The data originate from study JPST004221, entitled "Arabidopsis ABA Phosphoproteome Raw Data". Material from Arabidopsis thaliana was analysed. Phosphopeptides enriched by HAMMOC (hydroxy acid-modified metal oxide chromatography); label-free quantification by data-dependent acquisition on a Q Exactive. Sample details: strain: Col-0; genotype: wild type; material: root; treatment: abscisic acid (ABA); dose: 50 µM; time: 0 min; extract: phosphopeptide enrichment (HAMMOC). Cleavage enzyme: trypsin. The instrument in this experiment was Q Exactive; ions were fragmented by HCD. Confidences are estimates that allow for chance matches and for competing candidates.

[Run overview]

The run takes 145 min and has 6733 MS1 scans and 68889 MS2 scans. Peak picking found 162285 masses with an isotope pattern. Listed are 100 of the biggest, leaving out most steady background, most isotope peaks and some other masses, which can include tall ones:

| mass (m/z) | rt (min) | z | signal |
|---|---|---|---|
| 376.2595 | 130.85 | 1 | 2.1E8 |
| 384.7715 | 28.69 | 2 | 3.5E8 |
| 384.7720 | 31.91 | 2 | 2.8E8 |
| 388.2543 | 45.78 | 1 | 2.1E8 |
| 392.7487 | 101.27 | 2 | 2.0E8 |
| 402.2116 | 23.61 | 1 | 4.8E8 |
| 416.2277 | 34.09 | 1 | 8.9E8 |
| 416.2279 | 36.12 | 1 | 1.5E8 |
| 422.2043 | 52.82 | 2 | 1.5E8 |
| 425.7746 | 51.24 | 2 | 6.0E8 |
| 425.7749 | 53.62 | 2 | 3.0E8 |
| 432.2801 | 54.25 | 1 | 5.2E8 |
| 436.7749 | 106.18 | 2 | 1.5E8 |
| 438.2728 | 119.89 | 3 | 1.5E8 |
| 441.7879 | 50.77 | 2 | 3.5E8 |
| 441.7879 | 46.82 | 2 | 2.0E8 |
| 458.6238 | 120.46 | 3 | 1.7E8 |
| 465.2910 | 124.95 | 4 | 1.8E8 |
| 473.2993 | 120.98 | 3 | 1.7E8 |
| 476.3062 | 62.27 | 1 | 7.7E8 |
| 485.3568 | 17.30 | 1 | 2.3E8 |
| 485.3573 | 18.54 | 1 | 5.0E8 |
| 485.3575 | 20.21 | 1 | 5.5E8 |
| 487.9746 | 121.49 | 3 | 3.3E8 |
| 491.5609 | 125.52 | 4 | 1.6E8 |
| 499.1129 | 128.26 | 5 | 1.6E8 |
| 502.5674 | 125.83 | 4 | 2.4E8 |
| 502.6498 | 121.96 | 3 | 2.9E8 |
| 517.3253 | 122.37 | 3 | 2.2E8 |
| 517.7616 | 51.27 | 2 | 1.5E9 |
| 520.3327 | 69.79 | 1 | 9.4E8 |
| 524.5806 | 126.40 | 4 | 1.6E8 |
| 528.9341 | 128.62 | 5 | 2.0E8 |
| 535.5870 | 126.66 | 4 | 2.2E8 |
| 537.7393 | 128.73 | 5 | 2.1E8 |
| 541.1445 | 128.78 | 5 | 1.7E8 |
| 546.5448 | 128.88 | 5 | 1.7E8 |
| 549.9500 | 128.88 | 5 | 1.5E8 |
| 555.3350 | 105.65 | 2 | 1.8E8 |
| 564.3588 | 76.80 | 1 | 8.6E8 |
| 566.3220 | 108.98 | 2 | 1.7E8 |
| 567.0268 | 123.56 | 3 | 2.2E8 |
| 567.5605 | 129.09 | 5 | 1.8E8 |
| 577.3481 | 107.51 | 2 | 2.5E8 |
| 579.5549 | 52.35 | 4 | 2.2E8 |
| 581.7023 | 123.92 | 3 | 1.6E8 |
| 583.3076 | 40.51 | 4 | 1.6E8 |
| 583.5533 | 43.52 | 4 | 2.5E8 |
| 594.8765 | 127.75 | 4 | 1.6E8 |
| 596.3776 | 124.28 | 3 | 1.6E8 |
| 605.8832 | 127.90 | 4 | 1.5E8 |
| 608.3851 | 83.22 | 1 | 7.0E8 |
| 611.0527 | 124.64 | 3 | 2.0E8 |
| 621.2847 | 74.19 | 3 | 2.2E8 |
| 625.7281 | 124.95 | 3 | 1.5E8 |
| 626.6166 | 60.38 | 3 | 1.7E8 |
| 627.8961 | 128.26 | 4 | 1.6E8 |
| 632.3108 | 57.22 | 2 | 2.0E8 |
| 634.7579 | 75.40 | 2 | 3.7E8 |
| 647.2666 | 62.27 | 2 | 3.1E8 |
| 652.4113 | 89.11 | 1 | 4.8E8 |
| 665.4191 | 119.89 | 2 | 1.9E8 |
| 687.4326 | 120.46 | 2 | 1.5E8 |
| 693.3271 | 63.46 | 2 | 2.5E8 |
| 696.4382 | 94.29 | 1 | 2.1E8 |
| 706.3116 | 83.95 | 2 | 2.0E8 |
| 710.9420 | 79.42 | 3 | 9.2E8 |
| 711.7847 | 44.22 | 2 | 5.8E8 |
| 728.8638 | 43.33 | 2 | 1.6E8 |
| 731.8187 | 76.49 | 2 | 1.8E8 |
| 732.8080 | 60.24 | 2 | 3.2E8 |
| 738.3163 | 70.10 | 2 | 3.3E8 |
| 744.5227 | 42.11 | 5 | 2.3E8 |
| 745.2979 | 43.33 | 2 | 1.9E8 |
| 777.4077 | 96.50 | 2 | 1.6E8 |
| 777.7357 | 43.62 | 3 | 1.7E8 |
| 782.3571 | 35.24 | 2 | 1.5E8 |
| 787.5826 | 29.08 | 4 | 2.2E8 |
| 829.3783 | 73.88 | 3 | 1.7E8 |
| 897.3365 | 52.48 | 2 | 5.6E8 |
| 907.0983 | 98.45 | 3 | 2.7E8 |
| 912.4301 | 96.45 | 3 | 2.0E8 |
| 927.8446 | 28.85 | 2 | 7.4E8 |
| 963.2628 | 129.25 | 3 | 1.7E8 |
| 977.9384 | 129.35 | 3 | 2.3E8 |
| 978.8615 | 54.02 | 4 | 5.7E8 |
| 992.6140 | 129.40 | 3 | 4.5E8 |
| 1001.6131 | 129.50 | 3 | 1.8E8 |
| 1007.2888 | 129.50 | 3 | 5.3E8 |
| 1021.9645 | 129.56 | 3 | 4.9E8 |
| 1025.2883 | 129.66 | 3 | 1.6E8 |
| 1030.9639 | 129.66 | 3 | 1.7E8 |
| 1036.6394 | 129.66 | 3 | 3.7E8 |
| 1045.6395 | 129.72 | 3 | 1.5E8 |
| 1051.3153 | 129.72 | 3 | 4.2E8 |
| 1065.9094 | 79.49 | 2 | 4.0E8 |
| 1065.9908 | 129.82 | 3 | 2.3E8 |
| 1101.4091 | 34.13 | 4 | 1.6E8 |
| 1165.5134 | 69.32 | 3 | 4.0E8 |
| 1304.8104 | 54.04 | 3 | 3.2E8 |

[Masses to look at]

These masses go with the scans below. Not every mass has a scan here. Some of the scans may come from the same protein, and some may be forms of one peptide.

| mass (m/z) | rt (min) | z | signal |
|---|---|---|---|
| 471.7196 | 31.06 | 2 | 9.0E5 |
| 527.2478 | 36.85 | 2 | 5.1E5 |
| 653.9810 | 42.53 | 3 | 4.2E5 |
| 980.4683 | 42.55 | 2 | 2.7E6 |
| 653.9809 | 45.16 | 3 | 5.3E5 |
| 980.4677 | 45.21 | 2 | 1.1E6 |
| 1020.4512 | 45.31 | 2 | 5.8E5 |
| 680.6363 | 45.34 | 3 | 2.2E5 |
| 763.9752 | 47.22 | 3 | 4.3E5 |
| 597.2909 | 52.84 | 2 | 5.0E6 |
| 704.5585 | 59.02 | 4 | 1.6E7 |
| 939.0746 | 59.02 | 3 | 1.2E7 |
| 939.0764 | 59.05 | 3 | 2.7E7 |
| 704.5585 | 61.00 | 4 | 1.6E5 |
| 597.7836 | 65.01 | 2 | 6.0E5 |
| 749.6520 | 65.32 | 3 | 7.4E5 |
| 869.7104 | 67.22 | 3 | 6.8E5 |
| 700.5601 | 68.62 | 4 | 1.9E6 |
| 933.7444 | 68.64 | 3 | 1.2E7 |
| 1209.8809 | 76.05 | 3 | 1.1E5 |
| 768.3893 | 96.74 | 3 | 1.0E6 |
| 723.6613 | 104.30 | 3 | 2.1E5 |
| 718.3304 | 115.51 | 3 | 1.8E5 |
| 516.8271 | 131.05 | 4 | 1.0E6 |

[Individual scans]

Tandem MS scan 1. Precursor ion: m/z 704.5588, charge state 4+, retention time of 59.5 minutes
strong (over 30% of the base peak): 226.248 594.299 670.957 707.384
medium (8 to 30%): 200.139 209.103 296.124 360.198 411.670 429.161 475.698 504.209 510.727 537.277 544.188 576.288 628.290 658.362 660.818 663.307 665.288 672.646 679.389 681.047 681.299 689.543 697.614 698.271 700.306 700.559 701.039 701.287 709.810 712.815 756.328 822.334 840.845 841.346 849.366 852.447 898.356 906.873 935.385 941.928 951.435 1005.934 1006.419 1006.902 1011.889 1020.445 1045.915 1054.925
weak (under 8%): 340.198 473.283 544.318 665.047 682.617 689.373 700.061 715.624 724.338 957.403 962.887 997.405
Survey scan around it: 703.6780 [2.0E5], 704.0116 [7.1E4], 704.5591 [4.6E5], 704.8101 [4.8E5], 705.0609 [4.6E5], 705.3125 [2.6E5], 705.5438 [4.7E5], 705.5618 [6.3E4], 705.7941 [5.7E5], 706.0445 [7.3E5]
Plausible peptides: {"AHGTAVGLPSEDDM[Oxidation]GNS[Phospho]EVGHNALGAGR": "99%"}
From: 2,3-bisphosphoglycerate-independent phosphoglycerate mutase 1 (PGM1, O04499) (or a close relative)
Marked peaks:
  360.20 y4
  473.28 y5
  544.32 y6
  658.36 y7
  852.45 y9
  681.30 y13^2
  709.81 y14^2
  840.85 y16^2
  898.36 y17^2
  1054.93 y20^2
  209.10 b2
  537.28 b6
  594.30 b7
  707.38 b8
  660.82 y14-98^2
  849.37 y17-98^2
  957.40 y19-98^2
  1005.93 y20-98^2
  1045.92 y20-18^2
  576.29 b7-18
  689.37 b8-18
  679.39 a8
  700.06 p-18^4
  700.31 p-17^4
  429.16 internal PSED
  544.19 internal PSEDD
  700.56 p-17^4 iso1
  841.35 y16^2 iso1

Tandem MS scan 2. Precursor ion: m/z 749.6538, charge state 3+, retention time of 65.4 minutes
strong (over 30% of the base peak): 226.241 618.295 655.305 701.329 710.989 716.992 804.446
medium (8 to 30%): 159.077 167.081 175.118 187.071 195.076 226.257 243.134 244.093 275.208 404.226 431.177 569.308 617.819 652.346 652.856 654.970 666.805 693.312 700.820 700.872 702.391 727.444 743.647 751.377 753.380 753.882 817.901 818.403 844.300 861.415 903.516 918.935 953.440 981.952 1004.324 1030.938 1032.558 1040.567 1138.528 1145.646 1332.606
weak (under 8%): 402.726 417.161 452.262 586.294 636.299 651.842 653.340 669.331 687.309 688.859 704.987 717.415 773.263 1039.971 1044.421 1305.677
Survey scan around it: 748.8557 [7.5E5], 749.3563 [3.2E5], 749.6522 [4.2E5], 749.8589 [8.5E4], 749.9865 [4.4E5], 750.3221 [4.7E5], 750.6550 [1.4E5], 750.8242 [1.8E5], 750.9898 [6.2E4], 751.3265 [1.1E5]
Plausible peptides: {"ADGS[Phospho]DSEEAC[Carbamidomethyl]LEVSEEAIKK": "95%"}
From: P-loop containing nucleoside triphosphate hydrolases superfamily protein (At3g19740, F4JCC9)
Marked peaks:
  275.21 y2
  717.42 y6
  804.45 y7
  402.73 y7^2
  903.52 y8
  452.26 y8^2
  1032.56 y9
  1145.65 y10
  1305.68 y11
  653.34 y11^2
  688.86 y12^2
  753.38 y13^2
  817.90 y14^2
  861.42 y15^2
  918.94 y16^2
  1030.94 y18^2
  187.07 b2
  244.09 b3
  953.44 y17-98^2
  981.95 y18-98^2
  773.26 b8-98
  844.30 b9-98
  1004.32 b10-98
  159.08 a2
  716.99 p-98^3
  743.65 p-18^3
  417.16 internal SEEA
  753.88 y13^2 iso1
  818.40 y14^2 iso1

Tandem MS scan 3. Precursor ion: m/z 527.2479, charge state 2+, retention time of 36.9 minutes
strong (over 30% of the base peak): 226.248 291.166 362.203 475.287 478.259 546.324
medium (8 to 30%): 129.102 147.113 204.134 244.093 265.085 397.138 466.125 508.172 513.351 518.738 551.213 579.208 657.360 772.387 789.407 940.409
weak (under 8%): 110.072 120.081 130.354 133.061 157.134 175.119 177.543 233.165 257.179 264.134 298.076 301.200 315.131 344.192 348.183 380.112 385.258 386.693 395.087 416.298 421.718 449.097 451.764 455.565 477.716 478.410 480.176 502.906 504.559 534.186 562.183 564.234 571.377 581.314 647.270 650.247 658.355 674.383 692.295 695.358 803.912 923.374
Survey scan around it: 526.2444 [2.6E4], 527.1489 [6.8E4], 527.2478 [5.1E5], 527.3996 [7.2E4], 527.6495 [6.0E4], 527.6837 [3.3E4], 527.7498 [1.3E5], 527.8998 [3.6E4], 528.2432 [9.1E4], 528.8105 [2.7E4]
Plausible peptides: {"LC[Trioxidation]DQALASGK": "90%"}
From: 2,3-bisphosphoglycerate-independent phosphoglycerate mutase 1 (PGM1, O04499)
Marked peaks:
  147.11 y1
  204.13 y2
  291.17 y3
  362.20 y4
  475.29 y5
  546.32 y6
  674.38 y7
  789.41 y8
  940.41 y9
  265.09 b2
  380.11 b3
  508.17 b4
  579.21 b5
  692.30 b6
  129.10 y1-18
  344.19 y4-18
  657.36 y7-17
  772.39 y8-17
  386.69 y8-17^2
  923.37 y9-17
  562.18 b5-17
  480.18 a4
  551.21 a5
  518.74 p-17^2
  244.09 internal DQ
  315.13 internal DQA
  395.09 internal C[Trioxidation]DQ
  466.13 internal C[Trioxidation]DQA

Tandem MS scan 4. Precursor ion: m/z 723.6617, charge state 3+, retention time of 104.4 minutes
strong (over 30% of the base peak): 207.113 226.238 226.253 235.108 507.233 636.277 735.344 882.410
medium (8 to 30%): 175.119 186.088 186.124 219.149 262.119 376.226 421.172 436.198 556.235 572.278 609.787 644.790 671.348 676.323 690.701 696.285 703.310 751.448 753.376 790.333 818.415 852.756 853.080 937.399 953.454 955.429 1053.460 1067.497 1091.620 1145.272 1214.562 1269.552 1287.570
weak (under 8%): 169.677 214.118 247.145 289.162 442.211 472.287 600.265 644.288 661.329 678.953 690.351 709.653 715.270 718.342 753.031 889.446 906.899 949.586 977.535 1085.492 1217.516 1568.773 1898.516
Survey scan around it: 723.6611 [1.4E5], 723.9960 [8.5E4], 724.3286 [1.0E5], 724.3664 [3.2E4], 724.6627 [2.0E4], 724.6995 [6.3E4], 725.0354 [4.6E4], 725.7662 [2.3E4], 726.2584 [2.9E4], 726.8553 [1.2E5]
Plausible peptides: {"AYADGTQTFFNAFVEAM[Oxidation]NR": "99%"}
From: Peroxidase 34 (PER34, Q9SMU8) (or a close relative)
Marked peaks:
  175.12 y1
  289.16 y2
  436.20 y3
  507.23 y4
  636.28 y5
  735.34 y6
  882.41 y7
  953.45 y8
  1067.50 y9
  1214.56 y10
  235.11 b2
  421.17 b4
  955.43 b9
  1287.57 b12
  572.28 y5-64
  671.35 y6-64
  818.42 y7-64
  790.33 b8-18
  937.40 b9-18
  1269.55 b12-18
  207.11 a2
  186.09 internal NA
  219.15 internal FV-28
  247.15 internal FV
  262.12 internal FN

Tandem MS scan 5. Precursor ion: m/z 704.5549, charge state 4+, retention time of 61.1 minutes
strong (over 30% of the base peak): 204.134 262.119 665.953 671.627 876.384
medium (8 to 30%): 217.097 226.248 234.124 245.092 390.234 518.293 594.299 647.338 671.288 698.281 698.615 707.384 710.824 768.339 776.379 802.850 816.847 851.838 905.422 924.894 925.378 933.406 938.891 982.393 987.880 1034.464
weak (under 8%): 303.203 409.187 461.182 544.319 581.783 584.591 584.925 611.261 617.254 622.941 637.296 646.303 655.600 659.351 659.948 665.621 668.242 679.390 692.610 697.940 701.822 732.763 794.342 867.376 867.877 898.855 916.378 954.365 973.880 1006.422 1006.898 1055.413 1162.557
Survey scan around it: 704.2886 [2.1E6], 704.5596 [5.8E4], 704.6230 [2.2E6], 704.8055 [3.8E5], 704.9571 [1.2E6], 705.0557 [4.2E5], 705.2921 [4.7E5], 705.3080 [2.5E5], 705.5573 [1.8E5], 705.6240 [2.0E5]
Plausible peptides: {"AHGTAVGLPSEDDM[Oxidation]GNS[Phospho]EVGHNALGAGR": "25%", "AHGTAVGLPS[Phospho]EDDM[Oxidation]GNSEVGHNALGAGR": "20%", "other": "55%"}
These differ only in where the modification sits.
From: 2,3-bisphosphoglycerate-independent phosphoglycerate mutase 1 (PGM1, O04499) (or a close relative), if the peptide is right
Marked peaks, taking the likeliest candidate:
  544.32 y6
  594.30 b7
  707.38 b8
  982.39 b19^2
  954.37 y18-17^2
  933.41 b19-98^2
  973.88 b19-17^2
  679.39 a8

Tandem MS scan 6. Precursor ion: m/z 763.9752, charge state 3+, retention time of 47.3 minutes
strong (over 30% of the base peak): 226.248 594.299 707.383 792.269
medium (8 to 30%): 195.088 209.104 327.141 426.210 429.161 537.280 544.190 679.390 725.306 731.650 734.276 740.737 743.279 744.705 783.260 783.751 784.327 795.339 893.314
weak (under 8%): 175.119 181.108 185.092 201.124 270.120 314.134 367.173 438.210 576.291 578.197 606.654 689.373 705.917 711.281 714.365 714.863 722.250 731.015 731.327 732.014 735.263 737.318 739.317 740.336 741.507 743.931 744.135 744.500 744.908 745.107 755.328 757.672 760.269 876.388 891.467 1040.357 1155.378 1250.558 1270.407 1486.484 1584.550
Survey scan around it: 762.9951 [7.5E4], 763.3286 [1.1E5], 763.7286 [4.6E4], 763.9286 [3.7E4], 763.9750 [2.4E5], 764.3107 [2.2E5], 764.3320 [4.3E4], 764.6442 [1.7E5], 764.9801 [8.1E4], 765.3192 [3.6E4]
Relative to scan 1, the neutral mass is about 525.30 Da lighter. Recurring here: scan 1's b2, b6, b7 and b8. Shifted by that mass, divided by the ion's charge: scan 1's y9 to 327.14 (y3 here), y16^2 to 578.20 (y10^2 here), y20^2 to 792.27 (y14^2 here).
Plausible peptides: {"AHGTAVGLPSEDDM[Oxidation]GNS[Phospho]EVGHN": "99%"}
From: 2,3-bisphosphoglycerate-independent phosphoglycerate mutase 1 (PGM1, O04499) (or a close relative)
Marked peaks:
  270.12 y2
  327.14 y3
  426.21 y4
  722.25 y6
  893.31 y8
  1040.36 y9
  1155.38 y10
  578.20 y10^2
  1270.41 y11
  1486.48 y13
  792.27 y14^2
  209.10 b2
  367.17 b4
  438.21 b5
  537.28 b6
  594.30 b7
  707.38 b8
  891.47 b10
  1250.56 b13
  795.34 y8-98
  743.28 y14-98^2
  760.27 y14-64^2
  783.26 y14-18^2
  783.75 y14-17^2
  576.29 b7-18
  689.37 b8-18
  181.11 a2
  679.39 a8
  185.09 internal PS
  195.09 internal HG
  314.13 internal PSE
  429.16 internal PSED
  544.19 internal PSEDD

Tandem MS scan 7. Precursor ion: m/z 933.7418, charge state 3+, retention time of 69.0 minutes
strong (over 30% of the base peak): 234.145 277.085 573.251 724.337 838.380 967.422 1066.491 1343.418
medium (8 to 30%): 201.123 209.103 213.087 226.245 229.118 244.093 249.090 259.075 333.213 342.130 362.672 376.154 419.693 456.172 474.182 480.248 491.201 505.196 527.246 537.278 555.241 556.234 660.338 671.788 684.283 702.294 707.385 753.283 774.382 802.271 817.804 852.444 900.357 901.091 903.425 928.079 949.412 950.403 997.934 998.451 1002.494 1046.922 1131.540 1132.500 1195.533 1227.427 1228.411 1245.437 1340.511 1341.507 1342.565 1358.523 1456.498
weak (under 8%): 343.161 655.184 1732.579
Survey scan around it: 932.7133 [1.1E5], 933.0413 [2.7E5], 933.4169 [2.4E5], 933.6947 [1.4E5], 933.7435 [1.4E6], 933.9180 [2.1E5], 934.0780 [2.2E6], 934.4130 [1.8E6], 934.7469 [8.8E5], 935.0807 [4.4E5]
Plausible peptides: {"AHGTAVGLPS[Phospho]EDDMGNSEVGHNALGAGR": "45%", "AHGTAVGLPSEDDMGNS[Phospho]EVGHNALGAGR": "45%"}
These differ only in where the modification sits.
From: 2,3-bisphosphoglycerate-independent phosphoglycerate mutase 1 (PGM1, O04499) (or a close relative)
Marked peaks, taking the likeliest candidate:
  852.44 y9
  1046.92 y20^2
  209.10 b2
  537.28 b6
  707.39 b8
  949.41 y19-98^2
  997.93 y20-98^2
  1002.49 b11-98
  901.09 p-98^3

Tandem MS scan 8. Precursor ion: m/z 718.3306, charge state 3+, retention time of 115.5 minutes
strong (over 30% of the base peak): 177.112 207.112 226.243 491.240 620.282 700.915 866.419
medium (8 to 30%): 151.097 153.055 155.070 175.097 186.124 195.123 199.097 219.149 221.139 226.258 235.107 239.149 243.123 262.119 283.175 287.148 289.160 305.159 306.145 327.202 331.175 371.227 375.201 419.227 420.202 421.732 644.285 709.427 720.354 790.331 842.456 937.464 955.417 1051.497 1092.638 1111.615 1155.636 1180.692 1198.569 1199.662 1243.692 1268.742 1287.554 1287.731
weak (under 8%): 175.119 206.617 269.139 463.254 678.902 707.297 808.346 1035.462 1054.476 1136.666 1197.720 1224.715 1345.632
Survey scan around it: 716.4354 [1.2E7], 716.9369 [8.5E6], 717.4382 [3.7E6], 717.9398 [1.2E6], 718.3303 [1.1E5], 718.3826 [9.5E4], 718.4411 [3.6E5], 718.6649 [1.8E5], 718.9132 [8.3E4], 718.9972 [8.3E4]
Compared with scan 4, this peptide measures about 15.99 Da lighter. Recurring here: that scan's b2, b9, b12, y1 and y2. Shifted by that mass: that scan's y3 to 420.20, y4 to 491.24, y5 to 620.28, y7 to 866.42, y8 to 937.46.
Plausible peptides: {"AYADGTQTFFNAFVEAMNR": "99%"}
From: Peroxidase 34 (PER34, Q9SMU8) (or a close relative)
Marked peaks:
  175.12 y1
  289.16 y2
  420.20 y3
  491.24 y4
  620.28 y5
  866.42 y7
  937.46 y8
  1051.50 y9
  1198.57 y10
  1345.63 y11
  235.11 b2
  306.15 b3
  707.30 b7
  808.35 b8
  955.42 b9
  1287.55 b12
  790.33 b8-18
  207.11 a2

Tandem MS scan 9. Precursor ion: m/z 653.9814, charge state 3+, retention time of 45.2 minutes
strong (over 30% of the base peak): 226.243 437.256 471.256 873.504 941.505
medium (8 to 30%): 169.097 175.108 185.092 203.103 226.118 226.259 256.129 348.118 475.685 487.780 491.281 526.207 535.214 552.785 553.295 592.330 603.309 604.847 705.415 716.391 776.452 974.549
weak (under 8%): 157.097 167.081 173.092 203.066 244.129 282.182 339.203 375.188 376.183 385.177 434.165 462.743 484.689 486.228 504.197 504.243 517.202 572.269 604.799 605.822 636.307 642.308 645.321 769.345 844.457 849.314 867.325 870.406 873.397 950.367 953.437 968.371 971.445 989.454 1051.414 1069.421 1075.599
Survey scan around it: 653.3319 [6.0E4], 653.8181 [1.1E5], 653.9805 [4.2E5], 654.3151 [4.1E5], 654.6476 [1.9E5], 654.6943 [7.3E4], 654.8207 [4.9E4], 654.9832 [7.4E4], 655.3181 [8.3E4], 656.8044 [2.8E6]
Plausible peptides: {"TTATNT[Phospho]GGTTTPAITTTAAK": "80%", "TTATNTGGT[Phospho]TTPAITTTAAK": "10%", "TTAT[Phospho]NTGGTTTPAITTTAAK": "5%"}
These differ only in where the modification sits.
From: Probable NAD(P)H dehydrogenase (quinone) FQR1-like 2 (At4g36750, O23207)
Marked peaks, taking the likeliest candidate:
  491.28 y5
  592.33 y6
  705.42 y7
  776.45 y8
  873.50 y9
  437.26 y9^2
  974.55 y10
  487.78 y10^2
  1075.60 y11
  203.10 b2
  375.19 b4
  870.41 y18-18^2
  185.09 b2-18
  256.13 b3-18
  572.27 b6-98
  867.33 b9-18
  968.37 b10-18
  989.45 b11-98
  1069.42 b11-18
  175.11 a2
  169.10 internal PA
  173.09 internal TA
  226.12 internal TAA-18
  244.13 internal TAA
  282.18 internal PAI

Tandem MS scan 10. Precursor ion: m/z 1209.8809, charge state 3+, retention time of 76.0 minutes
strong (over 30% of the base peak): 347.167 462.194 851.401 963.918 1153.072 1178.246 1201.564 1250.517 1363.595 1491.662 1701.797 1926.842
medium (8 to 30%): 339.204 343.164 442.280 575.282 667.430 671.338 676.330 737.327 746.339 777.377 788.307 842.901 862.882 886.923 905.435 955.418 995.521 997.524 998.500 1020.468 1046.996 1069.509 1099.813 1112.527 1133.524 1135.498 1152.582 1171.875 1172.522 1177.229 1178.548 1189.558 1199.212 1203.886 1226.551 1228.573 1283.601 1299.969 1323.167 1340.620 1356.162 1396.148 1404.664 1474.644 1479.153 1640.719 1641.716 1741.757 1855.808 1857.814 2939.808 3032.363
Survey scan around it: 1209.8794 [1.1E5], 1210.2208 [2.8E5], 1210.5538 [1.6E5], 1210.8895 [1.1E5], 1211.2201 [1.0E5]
Plausible peptides: {"KPATTGDGPGIDDDNDATNAPIQIDDDQTTIDGDR": "99%"}
From: Probable NAD(P)H dehydrogenase (quinone) FQR1-like 2 (At4g36750, O23207)
Marked peaks:
  347.17 y3
  462.19 y4
  575.28 y5
  676.33 y6
  777.38 y7
  905.44 y8
  1020.47 y9
  1135.50 y10
  1250.52 y11
  1363.60 y12
  1491.66 y13
  746.34 y13^2
  1701.80 y15
  851.40 y15^2
  886.92 y16^2
  1479.15 y28^2
  671.34 b7
  995.52 b11
  1340.62 b14
  1640.72 b17
  1741.76 b18
  1855.81 b19
  1926.84 b20
  963.92 b20^2
  1189.56 b24^2
  1474.64 y13-17
  737.33 y13-18^2
  842.90 y15-17^2
  862.88 b18-17^2
  955.42 b20-17^2
  1203.89 p-18^3
  339.20 internal PIQ
  1641.72 b17 iso1

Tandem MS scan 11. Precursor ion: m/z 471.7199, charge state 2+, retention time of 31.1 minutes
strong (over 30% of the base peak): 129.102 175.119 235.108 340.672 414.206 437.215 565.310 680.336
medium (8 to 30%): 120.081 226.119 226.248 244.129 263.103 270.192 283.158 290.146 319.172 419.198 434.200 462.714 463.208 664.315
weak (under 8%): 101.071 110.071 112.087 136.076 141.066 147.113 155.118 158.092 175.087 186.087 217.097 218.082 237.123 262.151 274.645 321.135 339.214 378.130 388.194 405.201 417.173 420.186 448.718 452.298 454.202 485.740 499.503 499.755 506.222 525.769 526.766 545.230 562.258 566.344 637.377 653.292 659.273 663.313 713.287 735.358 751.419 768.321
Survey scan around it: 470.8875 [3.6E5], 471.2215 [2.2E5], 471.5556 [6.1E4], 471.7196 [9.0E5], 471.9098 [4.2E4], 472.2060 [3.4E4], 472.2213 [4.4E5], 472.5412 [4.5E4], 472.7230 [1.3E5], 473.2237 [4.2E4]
Plausible peptides: {"DFDKFDR": "98%"}
From: 2,3-bisphosphoglycerate-independent phosphoglycerate mutase 1 (PGM1, O04499) (or a close relative)
Marked peaks:
  175.12 y1
  290.15 y2
  437.22 y3
  565.31 y4
  283.16 y4^2
  680.34 y5
  340.67 y5^2
  414.21 y6^2
  263.10 b2
  378.13 b3
  506.22 b4
  653.29 b5
  768.32 b6
  158.09 y1-17
  420.19 y3-17
  274.65 y4-17^2
  663.31 y5-17
  405.20 y6-18^2
  235.11 a2
  462.71 p-18^2
  463.21 p-17^2
  244.13 internal DK
  112.09 imm R-17
  120.08 imm F

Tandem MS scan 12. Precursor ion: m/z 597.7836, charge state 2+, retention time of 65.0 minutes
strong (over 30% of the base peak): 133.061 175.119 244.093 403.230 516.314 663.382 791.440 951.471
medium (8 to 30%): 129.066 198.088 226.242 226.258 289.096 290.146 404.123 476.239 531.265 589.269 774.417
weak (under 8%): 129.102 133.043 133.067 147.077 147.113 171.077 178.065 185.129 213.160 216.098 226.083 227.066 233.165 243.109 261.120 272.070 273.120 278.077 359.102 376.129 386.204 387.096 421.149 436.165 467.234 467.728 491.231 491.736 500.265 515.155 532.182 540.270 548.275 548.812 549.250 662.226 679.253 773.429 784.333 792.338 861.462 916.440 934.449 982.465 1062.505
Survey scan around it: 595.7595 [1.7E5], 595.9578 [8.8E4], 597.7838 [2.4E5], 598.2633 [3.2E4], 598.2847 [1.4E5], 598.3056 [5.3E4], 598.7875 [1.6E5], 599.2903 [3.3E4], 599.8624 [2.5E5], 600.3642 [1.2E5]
Plausible peptides: {"N[Deamidated]QC[Carbamidomethyl]QFILDR": "98%"}
From: Peroxidase 34 (PER34, Q9SMU8)
Marked peaks:
  175.12 y1
  290.15 y2
  403.23 y3
  516.31 y4
  663.38 y5
  791.44 y6
  951.47 y7
  476.24 y7^2
  540.27 y8^2
  244.09 b2
  404.12 b3
  532.18 b4
  679.25 b5
  792.34 b6
  273.12 y2-17
  386.20 y3-17
  773.43 y6-18
  774.42 y6-17
  934.45 y7-17
  467.23 y7-18^2
  467.73 y7-17^2
  1062.51 y8-17
  531.27 y8-18^2
  226.08 b2-18
  227.07 b2-17
  387.10 b3-17
  515.16 b4-17
  662.23 b5-17
  216.10 a2
  376.13 a3
  589.27 p-17^2
  289.10 internal QC[Carbamidomethyl]
  436.17 internal C[Carbamidomethyl]QF
  549.25 internal C[Carbamidomethyl]QFI
  133.04 imm C(cam)

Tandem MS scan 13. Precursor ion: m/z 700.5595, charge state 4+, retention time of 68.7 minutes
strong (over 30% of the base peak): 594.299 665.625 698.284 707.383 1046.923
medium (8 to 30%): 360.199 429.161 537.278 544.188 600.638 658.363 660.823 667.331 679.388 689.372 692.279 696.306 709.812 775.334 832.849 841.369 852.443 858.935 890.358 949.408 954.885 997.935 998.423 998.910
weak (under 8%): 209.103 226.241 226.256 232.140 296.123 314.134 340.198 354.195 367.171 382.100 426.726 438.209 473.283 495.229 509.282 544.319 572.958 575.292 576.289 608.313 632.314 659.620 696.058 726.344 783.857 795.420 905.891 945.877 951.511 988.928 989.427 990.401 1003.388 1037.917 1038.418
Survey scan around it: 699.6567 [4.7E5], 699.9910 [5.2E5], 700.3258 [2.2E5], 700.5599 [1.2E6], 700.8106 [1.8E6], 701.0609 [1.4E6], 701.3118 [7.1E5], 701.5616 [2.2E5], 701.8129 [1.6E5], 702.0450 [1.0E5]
Relative to scan 1, this peptide measures about 16.00 Da lighter. Recurring here: that scan's b7, b8, y4, y5, y6, y7, y9 and y14^2. Moved by the same mass, divided by the ion's charge: that scan's y16^2 to 832.85, y17^2 to 890.36, y20^2 to 1046.92.
Plausible peptides: {"AHGTAVGLPSEDDMGNS[Phospho]EVGHNALGAGR": "99%"}
From: 2,3-bisphosphoglycerate-independent phosphoglycerate mutase 1 (PGM1, O04499) (or a close relative)
Marked peaks:
  232.14 y2
  360.20 y4
  473.28 y5
  544.32 y6
  658.36 y7
  795.42 y8
  852.44 y9
  426.73 y9^2
  951.51 y10
  709.81 y14^2
  775.33 y15^2
  832.85 y16^2
  890.36 y17^2
  954.89 y18^2
  1046.92 y20^2
  698.28 y20^3
  209.10 b2
  367.17 b4
  438.21 b5
  537.28 b6
  594.30 b7
  707.38 b8
  354.20 b8^2
  575.29 y12-98^2
  632.31 y13-98^2
  660.82 y14-98^2
  726.34 y15-98^2
  783.86 y16-98^2
  841.37 y17-98^2
  905.89 y18-98^2
  945.88 y18-18^2
  949.41 y19-98^2
  997.94 y20-98^2
  1037.92 y20-18^2
  1038.42 y20-17^2
  576.29 b7-18
  689.37 b8-18
  509.28 a6
  679.39 a8
  696.06 p-18^4
  696.31 p-17^4
  296.12 internal PSE-18
  314.13 internal PSE
  429.16 internal PSED
  544.19 internal PSEDD

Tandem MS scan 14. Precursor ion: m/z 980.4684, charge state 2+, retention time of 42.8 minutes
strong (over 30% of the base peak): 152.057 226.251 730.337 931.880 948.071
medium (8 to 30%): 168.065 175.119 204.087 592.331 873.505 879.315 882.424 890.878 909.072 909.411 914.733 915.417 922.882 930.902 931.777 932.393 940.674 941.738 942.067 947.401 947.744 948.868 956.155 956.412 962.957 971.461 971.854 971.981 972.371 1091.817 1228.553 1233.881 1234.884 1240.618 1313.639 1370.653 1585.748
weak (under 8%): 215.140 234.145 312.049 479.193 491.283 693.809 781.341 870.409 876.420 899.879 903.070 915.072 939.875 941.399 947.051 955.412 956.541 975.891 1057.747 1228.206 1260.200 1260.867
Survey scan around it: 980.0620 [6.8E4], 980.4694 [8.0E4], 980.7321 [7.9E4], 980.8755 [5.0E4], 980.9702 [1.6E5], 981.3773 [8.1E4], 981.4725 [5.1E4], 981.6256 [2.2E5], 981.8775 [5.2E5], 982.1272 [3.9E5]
Plausible peptides: {"TTATNTGGTTT[Phospho]PAITTTAAK": "80%", "other": "20%"}
From: Probable NAD(P)H dehydrogenase (quinone) FQR1-like 2 (At4g36750, O23207), if the peptide is right
Marked peaks:
  491.28 y5
  592.33 y6
  873.51 y9
  1313.64 y13
  1370.65 y14
  1585.75 y16
  956.54 y10-98
  870.41 y18-18^2
  971.46 p-18^2

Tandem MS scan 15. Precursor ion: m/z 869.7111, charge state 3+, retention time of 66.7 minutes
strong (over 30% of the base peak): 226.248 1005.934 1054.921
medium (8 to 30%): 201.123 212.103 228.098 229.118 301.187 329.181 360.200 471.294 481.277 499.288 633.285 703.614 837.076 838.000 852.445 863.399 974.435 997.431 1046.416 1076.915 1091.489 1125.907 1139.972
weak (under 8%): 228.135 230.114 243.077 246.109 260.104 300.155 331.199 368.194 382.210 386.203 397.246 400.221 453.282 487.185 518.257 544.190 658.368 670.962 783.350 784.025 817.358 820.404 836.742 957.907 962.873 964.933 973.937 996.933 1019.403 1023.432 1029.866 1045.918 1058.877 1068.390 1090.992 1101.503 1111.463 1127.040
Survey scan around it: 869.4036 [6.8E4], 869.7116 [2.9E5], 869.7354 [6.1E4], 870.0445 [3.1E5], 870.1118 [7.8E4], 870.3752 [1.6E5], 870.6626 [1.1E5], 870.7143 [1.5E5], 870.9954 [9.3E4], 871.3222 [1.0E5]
Relative to scan 1, the neutral mass is about 208.09 Da lighter. Shared peaks include that scan's y4, y7, y9 and y20^2. Moved by the same mass: scan 1's b6 to 329.18 (b4 here), b7 to 386.20 (b5 here), b8 to 499.29 (b6 here).
Plausible peptides: {"GTAVGLPSEDDM[Oxidation]GNS[Phospho]EVGHNALGAGR": "85%", "GTAVGLPS[Phospho]EDDM[Oxidation]GNSEVGHNALGAGR": "5%"}
These differ only in where the modification sits.
From: 2,3-bisphosphoglycerate-independent phosphoglycerate mutase 1 (PGM1, O04499) (or a close relative)
Marked peaks, taking the likeliest candidate:
  360.20 y4
  658.37 y7
  852.45 y9
  962.87 y18^2
  1054.92 y20^2
  1111.46 y21^2
  1139.97 y22^2
  230.11 b3
  329.18 b4
  386.20 b5
  499.29 b6
  1005.93 y20-98^2
  1045.92 y20-18^2
  1046.42 y20-17^2
  1090.99 y22-98^2
  212.10 b3-18
  368.19 b5-18
  481.28 b6-18
  301.19 a4
  471.29 a6
  201.12 internal EV-28
  228.14 internal AVG
  229.12 internal EV
  544.19 internal PSEDD
  1091.49 y22-98^2 iso1

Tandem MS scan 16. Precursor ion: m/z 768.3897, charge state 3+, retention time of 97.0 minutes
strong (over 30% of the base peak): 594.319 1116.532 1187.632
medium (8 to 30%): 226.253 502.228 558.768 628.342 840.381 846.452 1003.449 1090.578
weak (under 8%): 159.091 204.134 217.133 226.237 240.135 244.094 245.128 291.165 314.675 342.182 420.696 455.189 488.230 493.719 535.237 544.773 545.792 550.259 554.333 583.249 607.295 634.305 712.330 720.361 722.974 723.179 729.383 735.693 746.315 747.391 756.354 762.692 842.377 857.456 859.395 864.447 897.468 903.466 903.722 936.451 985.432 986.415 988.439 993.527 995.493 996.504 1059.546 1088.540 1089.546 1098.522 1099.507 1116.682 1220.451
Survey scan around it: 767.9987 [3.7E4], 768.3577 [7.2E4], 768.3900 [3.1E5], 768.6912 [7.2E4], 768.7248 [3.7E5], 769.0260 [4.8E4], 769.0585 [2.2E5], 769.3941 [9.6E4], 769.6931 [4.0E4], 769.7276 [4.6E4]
Plausible peptides: {"KEPGANDQYLPPFVIVDESGK": "99%"}
From: 2,3-bisphosphoglycerate-independent phosphoglycerate mutase 1 (PGM1, O04499)
Marked peaks:
  204.13 y2
  291.17 y3
  535.24 y5
  634.31 y6
  747.39 y7
  846.45 y8
  993.53 y9
  1090.58 y10
  545.79 y10^2
  1187.63 y11
  594.32 y11^2
  712.33 b7
  840.38 b8
  420.70 b8^2
  1003.45 b9
  502.23 b9^2
  1116.53 b10
  558.77 b10^2
  607.30 b11^2
  729.38 y7-18
  240.14 b2-18
  985.43 b9-18
  986.42 b9-17
  493.72 b9-17^2
  1098.52 b10-18
  1099.51 b10-17
  550.26 b10-17^2
  1088.54 a10
  217.13 internal PF-28
  244.09 internal DQ
  245.13 internal PF
  342.18 internal PPF
  455.19 internal PGAND
  554.33 internal PPFVI
  583.25 internal PGANDQ
  1089.55 a10 iso1

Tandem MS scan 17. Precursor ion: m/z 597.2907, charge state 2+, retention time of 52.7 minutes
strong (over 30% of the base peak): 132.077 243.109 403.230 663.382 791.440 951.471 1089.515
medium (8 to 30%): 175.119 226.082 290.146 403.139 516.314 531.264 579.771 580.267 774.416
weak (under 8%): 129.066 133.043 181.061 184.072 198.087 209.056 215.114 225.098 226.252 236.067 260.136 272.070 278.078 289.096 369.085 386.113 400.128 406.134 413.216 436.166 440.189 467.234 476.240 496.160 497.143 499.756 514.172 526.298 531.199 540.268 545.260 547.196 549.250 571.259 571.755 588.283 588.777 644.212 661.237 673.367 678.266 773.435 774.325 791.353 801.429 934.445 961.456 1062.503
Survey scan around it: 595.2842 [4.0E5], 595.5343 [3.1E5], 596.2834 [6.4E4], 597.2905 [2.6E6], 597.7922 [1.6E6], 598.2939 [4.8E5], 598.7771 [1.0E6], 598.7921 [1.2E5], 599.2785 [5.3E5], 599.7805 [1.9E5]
Relative to scan 12, this peptide measures about 0.99 Da lighter. Shared peaks include scan 12's y2, y3, y4, y5, y6, y7, y7^2 and y8^2. Moved by the same mass: that scan's b2 to 243.11, b3 to 403.14, b4 to 531.20, b5 to 678.27, b6 to 791.35.
Plausible peptides: {"NQC[Carbamidomethyl]QFILDR": "99%"}
From: Peroxidase 34 (PER34, Q9SMU8)
Marked peaks:
  175.12 y1
  290.15 y2
  403.23 y3
  516.31 y4
  663.38 y5
  791.44 y6
  951.47 y7
  476.24 y7^2
  540.27 y8^2
  243.11 b2
  403.14 b3
  531.20 b4
  678.27 b5
  791.35 b6
  773.44 y6-18
  774.42 y6-17
  934.45 y7-17
  467.23 y7-18^2
  1062.50 y8-17
  531.26 y8-18^2
  225.10 b2-18
  226.08 b2-17
  386.11 b3-17
  514.17 b4-17
  661.24 b5-17
  774.33 b6-17
  215.11 a2
  588.28 p-18^2
  588.78 p-17^2
  289.10 internal QC[Carbamidomethyl]
  436.17 internal C[Carbamidomethyl]QF
  549.25 internal C[Carbamidomethyl]QFI
  133.04 imm C(cam)

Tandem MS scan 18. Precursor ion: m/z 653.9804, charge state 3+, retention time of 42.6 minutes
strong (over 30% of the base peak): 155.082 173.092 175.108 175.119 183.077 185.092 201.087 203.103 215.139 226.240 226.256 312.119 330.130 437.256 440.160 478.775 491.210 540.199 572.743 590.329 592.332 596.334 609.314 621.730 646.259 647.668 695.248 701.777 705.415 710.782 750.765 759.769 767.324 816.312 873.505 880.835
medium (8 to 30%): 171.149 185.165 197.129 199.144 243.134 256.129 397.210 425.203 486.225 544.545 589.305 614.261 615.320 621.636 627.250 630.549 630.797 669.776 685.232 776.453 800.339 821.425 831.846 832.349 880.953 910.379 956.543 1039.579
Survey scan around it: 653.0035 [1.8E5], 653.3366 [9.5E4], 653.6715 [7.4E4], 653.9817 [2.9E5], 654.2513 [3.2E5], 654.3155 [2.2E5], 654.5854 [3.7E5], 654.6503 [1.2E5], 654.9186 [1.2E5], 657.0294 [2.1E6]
Plausible peptides: {"TTATNTGGTTT[Phospho]PAITTTAAK": "75%", "TTATNT[Phospho]GGTTTPAITTTAAK": "5%", "other": "20%"}
These differ only in where the modification sits.
From: Probable NAD(P)H dehydrogenase (quinone) FQR1-like 2 (At4g36750, O23207), if the peptide is right
Marked peaks, taking the likeliest candidate:
  592.33 y6
  705.42 y7
  776.45 y8
  873.51 y9
  437.26 y9^2
  203.10 b2
  956.54 y10-98
  478.78 y10-98^2
  880.95 y19-98^2
  185.09 b2-18
  256.13 b3-18
  175.11 a2

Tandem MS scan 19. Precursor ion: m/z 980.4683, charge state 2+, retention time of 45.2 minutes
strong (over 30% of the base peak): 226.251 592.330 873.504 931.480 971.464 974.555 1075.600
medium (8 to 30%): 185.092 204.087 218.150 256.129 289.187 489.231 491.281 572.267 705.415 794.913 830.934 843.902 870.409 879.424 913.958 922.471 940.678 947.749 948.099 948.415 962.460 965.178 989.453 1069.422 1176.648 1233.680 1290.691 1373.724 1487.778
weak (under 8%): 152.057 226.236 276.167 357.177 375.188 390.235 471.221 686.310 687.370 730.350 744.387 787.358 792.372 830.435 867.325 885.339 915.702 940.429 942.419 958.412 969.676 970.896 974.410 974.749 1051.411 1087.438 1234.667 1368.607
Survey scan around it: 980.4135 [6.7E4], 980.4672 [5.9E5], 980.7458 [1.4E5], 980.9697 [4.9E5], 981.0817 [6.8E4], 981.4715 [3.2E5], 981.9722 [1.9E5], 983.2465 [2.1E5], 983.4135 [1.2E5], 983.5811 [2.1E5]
Plausible peptides: {"TTATNT[Phospho]GGTTTPAITTTAAK": "99%"}
From: Probable NAD(P)H dehydrogenase (quinone) FQR1-like 2 (At4g36750, O23207)
Marked peaks:
  218.15 y2
  289.19 y3
  390.24 y4
  491.28 y5
  592.33 y6
  705.42 y7
  873.50 y9
  974.56 y10
  1075.60 y11
  1176.65 y12
  1233.68 y13
  1290.69 y14
  843.90 y17^2
  879.42 y18^2
  375.19 b4
  489.23 b5
  885.34 b9
  1087.44 b11
  1368.61 b14
  1373.72 y15-98
  687.37 y15-98^2
  1487.78 y16-98
  744.39 y16-98^2
  794.91 y17-98^2
  830.44 y18-98^2
  870.41 y18-18^2
  185.09 b2-18
  256.13 b3-18
  357.18 b4-18
  471.22 b5-18
  572.27 b6-98
  686.31 b8-98
  787.36 b9-98
  867.33 b9-18
  989.45 b11-98
  1069.42 b11-18
  931.48 p-98^2
  971.46 p-18^2
  830.93 y18-98^2 iso1

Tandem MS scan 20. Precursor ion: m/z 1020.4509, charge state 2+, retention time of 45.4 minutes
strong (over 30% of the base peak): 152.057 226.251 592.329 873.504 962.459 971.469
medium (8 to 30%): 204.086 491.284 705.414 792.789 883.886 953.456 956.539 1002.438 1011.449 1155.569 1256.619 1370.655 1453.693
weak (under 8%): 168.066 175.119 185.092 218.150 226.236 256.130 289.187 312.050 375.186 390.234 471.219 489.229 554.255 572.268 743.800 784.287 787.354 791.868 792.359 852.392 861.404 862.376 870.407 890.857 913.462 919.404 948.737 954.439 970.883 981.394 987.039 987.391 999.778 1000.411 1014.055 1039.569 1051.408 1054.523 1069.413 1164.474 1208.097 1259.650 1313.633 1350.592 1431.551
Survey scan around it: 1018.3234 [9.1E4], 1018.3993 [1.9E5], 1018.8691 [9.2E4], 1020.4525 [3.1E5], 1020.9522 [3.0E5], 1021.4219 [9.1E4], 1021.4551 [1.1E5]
Compared with scan 19, this peptide measures about 79.97 Da heavier. Recurring here: scan 19's b5, y2, y3, y4, y5, y6, y7 and y9. Shifted by that mass: that scan's y10 to 1054.52, y11 to 1155.57, y12 to 1256.62, y13 to 1313.63, y14 to 1370.66.
Plausible peptides: {"TTATNT[Phospho]GGTTT[Phospho]PAITTTAAK": "95%"}
From: Probable NAD(P)H dehydrogenase (quinone) FQR1-like 2 (At4g36750, O23207)
Marked peaks:
  218.15 y2
  289.19 y3
  390.23 y4
  491.28 y5
  592.33 y6
  705.41 y7
  873.50 y9
  1054.52 y10
  1155.57 y11
  1256.62 y12
  1313.63 y13
  1370.66 y14
  883.89 y17^2
  919.40 y18^2
  375.19 b4
  489.23 b5
  784.29 b8
  956.54 y10-98
  1453.69 y15-98
  870.41 y18-98^2
  185.09 b2-18
  256.13 b3-18
  471.22 b5-18
  572.27 b6-98
  787.35 b9-98
  1069.41 b11-98
  1350.59 b14-98
  1431.55 b14-17
  971.47 p-98^2
  1011.45 p-18^2

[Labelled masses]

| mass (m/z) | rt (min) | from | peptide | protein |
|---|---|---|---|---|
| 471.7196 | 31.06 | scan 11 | DFDKFDR | PGM1 (or a close relative) |
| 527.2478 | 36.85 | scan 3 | LC[Trioxidation]DQALASGK | PGM1 |
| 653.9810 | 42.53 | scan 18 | TTATNTGGTTT[Phospho]PAITTTAAK (uncertain) | At4g36750, if the peptide is right |
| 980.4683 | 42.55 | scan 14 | TTATNTGGTTT[Phospho]PAITTTAAK (uncertain) | At4g36750, if the peptide is right |
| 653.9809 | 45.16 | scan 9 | TTATNT[Phospho]GGTTTPAITTTAAK (site uncertain) | At4g36750 |
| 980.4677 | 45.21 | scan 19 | TTATNT[Phospho]GGTTTPAITTTAAK | At4g36750 |
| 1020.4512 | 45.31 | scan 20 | TTATNT[Phospho]GGTTT[Phospho]PAITTTAAK | At4g36750 |
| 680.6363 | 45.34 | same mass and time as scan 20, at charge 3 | TTATNT[Phospho]GGTTT[Phospho]PAITTTAAK | At4g36750 |
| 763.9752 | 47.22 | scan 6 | AHGTAVGLPSEDDM[Oxidation]GNS[Phospho]EVGHN | PGM1 (or a close relative) |
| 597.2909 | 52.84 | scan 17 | NQC[Carbamidomethyl]QFILDR | PER34 |
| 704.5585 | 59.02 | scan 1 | AHGTAVGLPSEDDM[Oxidation]GNS[Phospho]EVGHNALGAGR | PGM1 (or a close relative) |
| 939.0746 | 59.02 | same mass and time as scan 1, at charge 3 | AHGTAVGLPSEDDM[Oxidation]GNS[Phospho]EVGHNALGAGR | PGM1 (or a close relative) |
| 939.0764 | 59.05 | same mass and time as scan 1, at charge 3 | AHGTAVGLPSEDDM[Oxidation]GNS[Phospho]EVGHNALGAGR | PGM1 (or a close relative) |
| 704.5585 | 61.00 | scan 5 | AHGTAVGLPSEDDM[Oxidation]GNS[Phospho]EVGHNALGAGR (only a guess) | PGM1 (or a close relative), if the peptide is right |
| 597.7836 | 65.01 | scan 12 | N[Deamidated]QC[Carbamidomethyl]QFILDR | PER34 |
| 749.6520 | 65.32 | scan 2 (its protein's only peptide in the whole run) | ADGS[Phospho]DSEEAC[Carbamidomethyl]LEVSEEAIKK | P-loop containing nucleoside triphosphate hydrolases superfamily protein (F4JCC9) (rests on one peptide) |
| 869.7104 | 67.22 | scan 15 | GTAVGLPSEDDM[Oxidation]GNS[Phospho]EVGHNALGAGR (site uncertain) | PGM1 (or a close relative) |
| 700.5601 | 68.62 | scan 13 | AHGTAVGLPSEDDMGNS[Phospho]EVGHNALGAGR | PGM1 (or a close relative) |
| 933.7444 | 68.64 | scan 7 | AHGTAVGLPS[Phospho]EDDMGNSEVGHNALGAGR (site uncertain) | PGM1 (or a close relative) |
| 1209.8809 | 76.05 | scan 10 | KPATTGDGPGIDDDNDATNAPIQIDDDQTTIDGDR | At4g36750 |
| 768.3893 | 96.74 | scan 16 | KEPGANDQYLPPFVIVDESGK | PGM1 |
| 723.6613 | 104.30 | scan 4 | AYADGTQTFFNAFVEAM[Oxidation]NR | PER34 (or a close relative) |
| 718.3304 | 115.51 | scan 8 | AYADGTQTFFNAFVEAMNR | PER34 (or a close relative) |
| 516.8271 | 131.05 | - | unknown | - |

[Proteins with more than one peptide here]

- Scans 1, 3, 6, 7, 11, 13, 15 and 16: 6 peptides of 2,3-bisphosphoglycerate-independent phosphoglycerate mutase 1 (PGM1, O04499). These scans cover residues 64-91, 99-108, 248-268 and 300-306 of its 557 residues. 4 of the peptides could also come from a close relative. Scan 5 may belong here too.
- Scans 4, 8, 12 and 17: 2 peptides of Peroxidase 34 (PER34, Q9SMU8). These scans cover residues 205-213 and 295-313 of its 353 residues. 1 of the peptides could also come from a close relative.
- Scans 9, 10, 19 and 20: 2 peptides of Probable NAD(P)H dehydrogenase (quinone) FQR1-like 2 (At4g36750, O23207). These scans cover residues 14-68 of its 273 residues. Scans 14 and 18 may belong here too.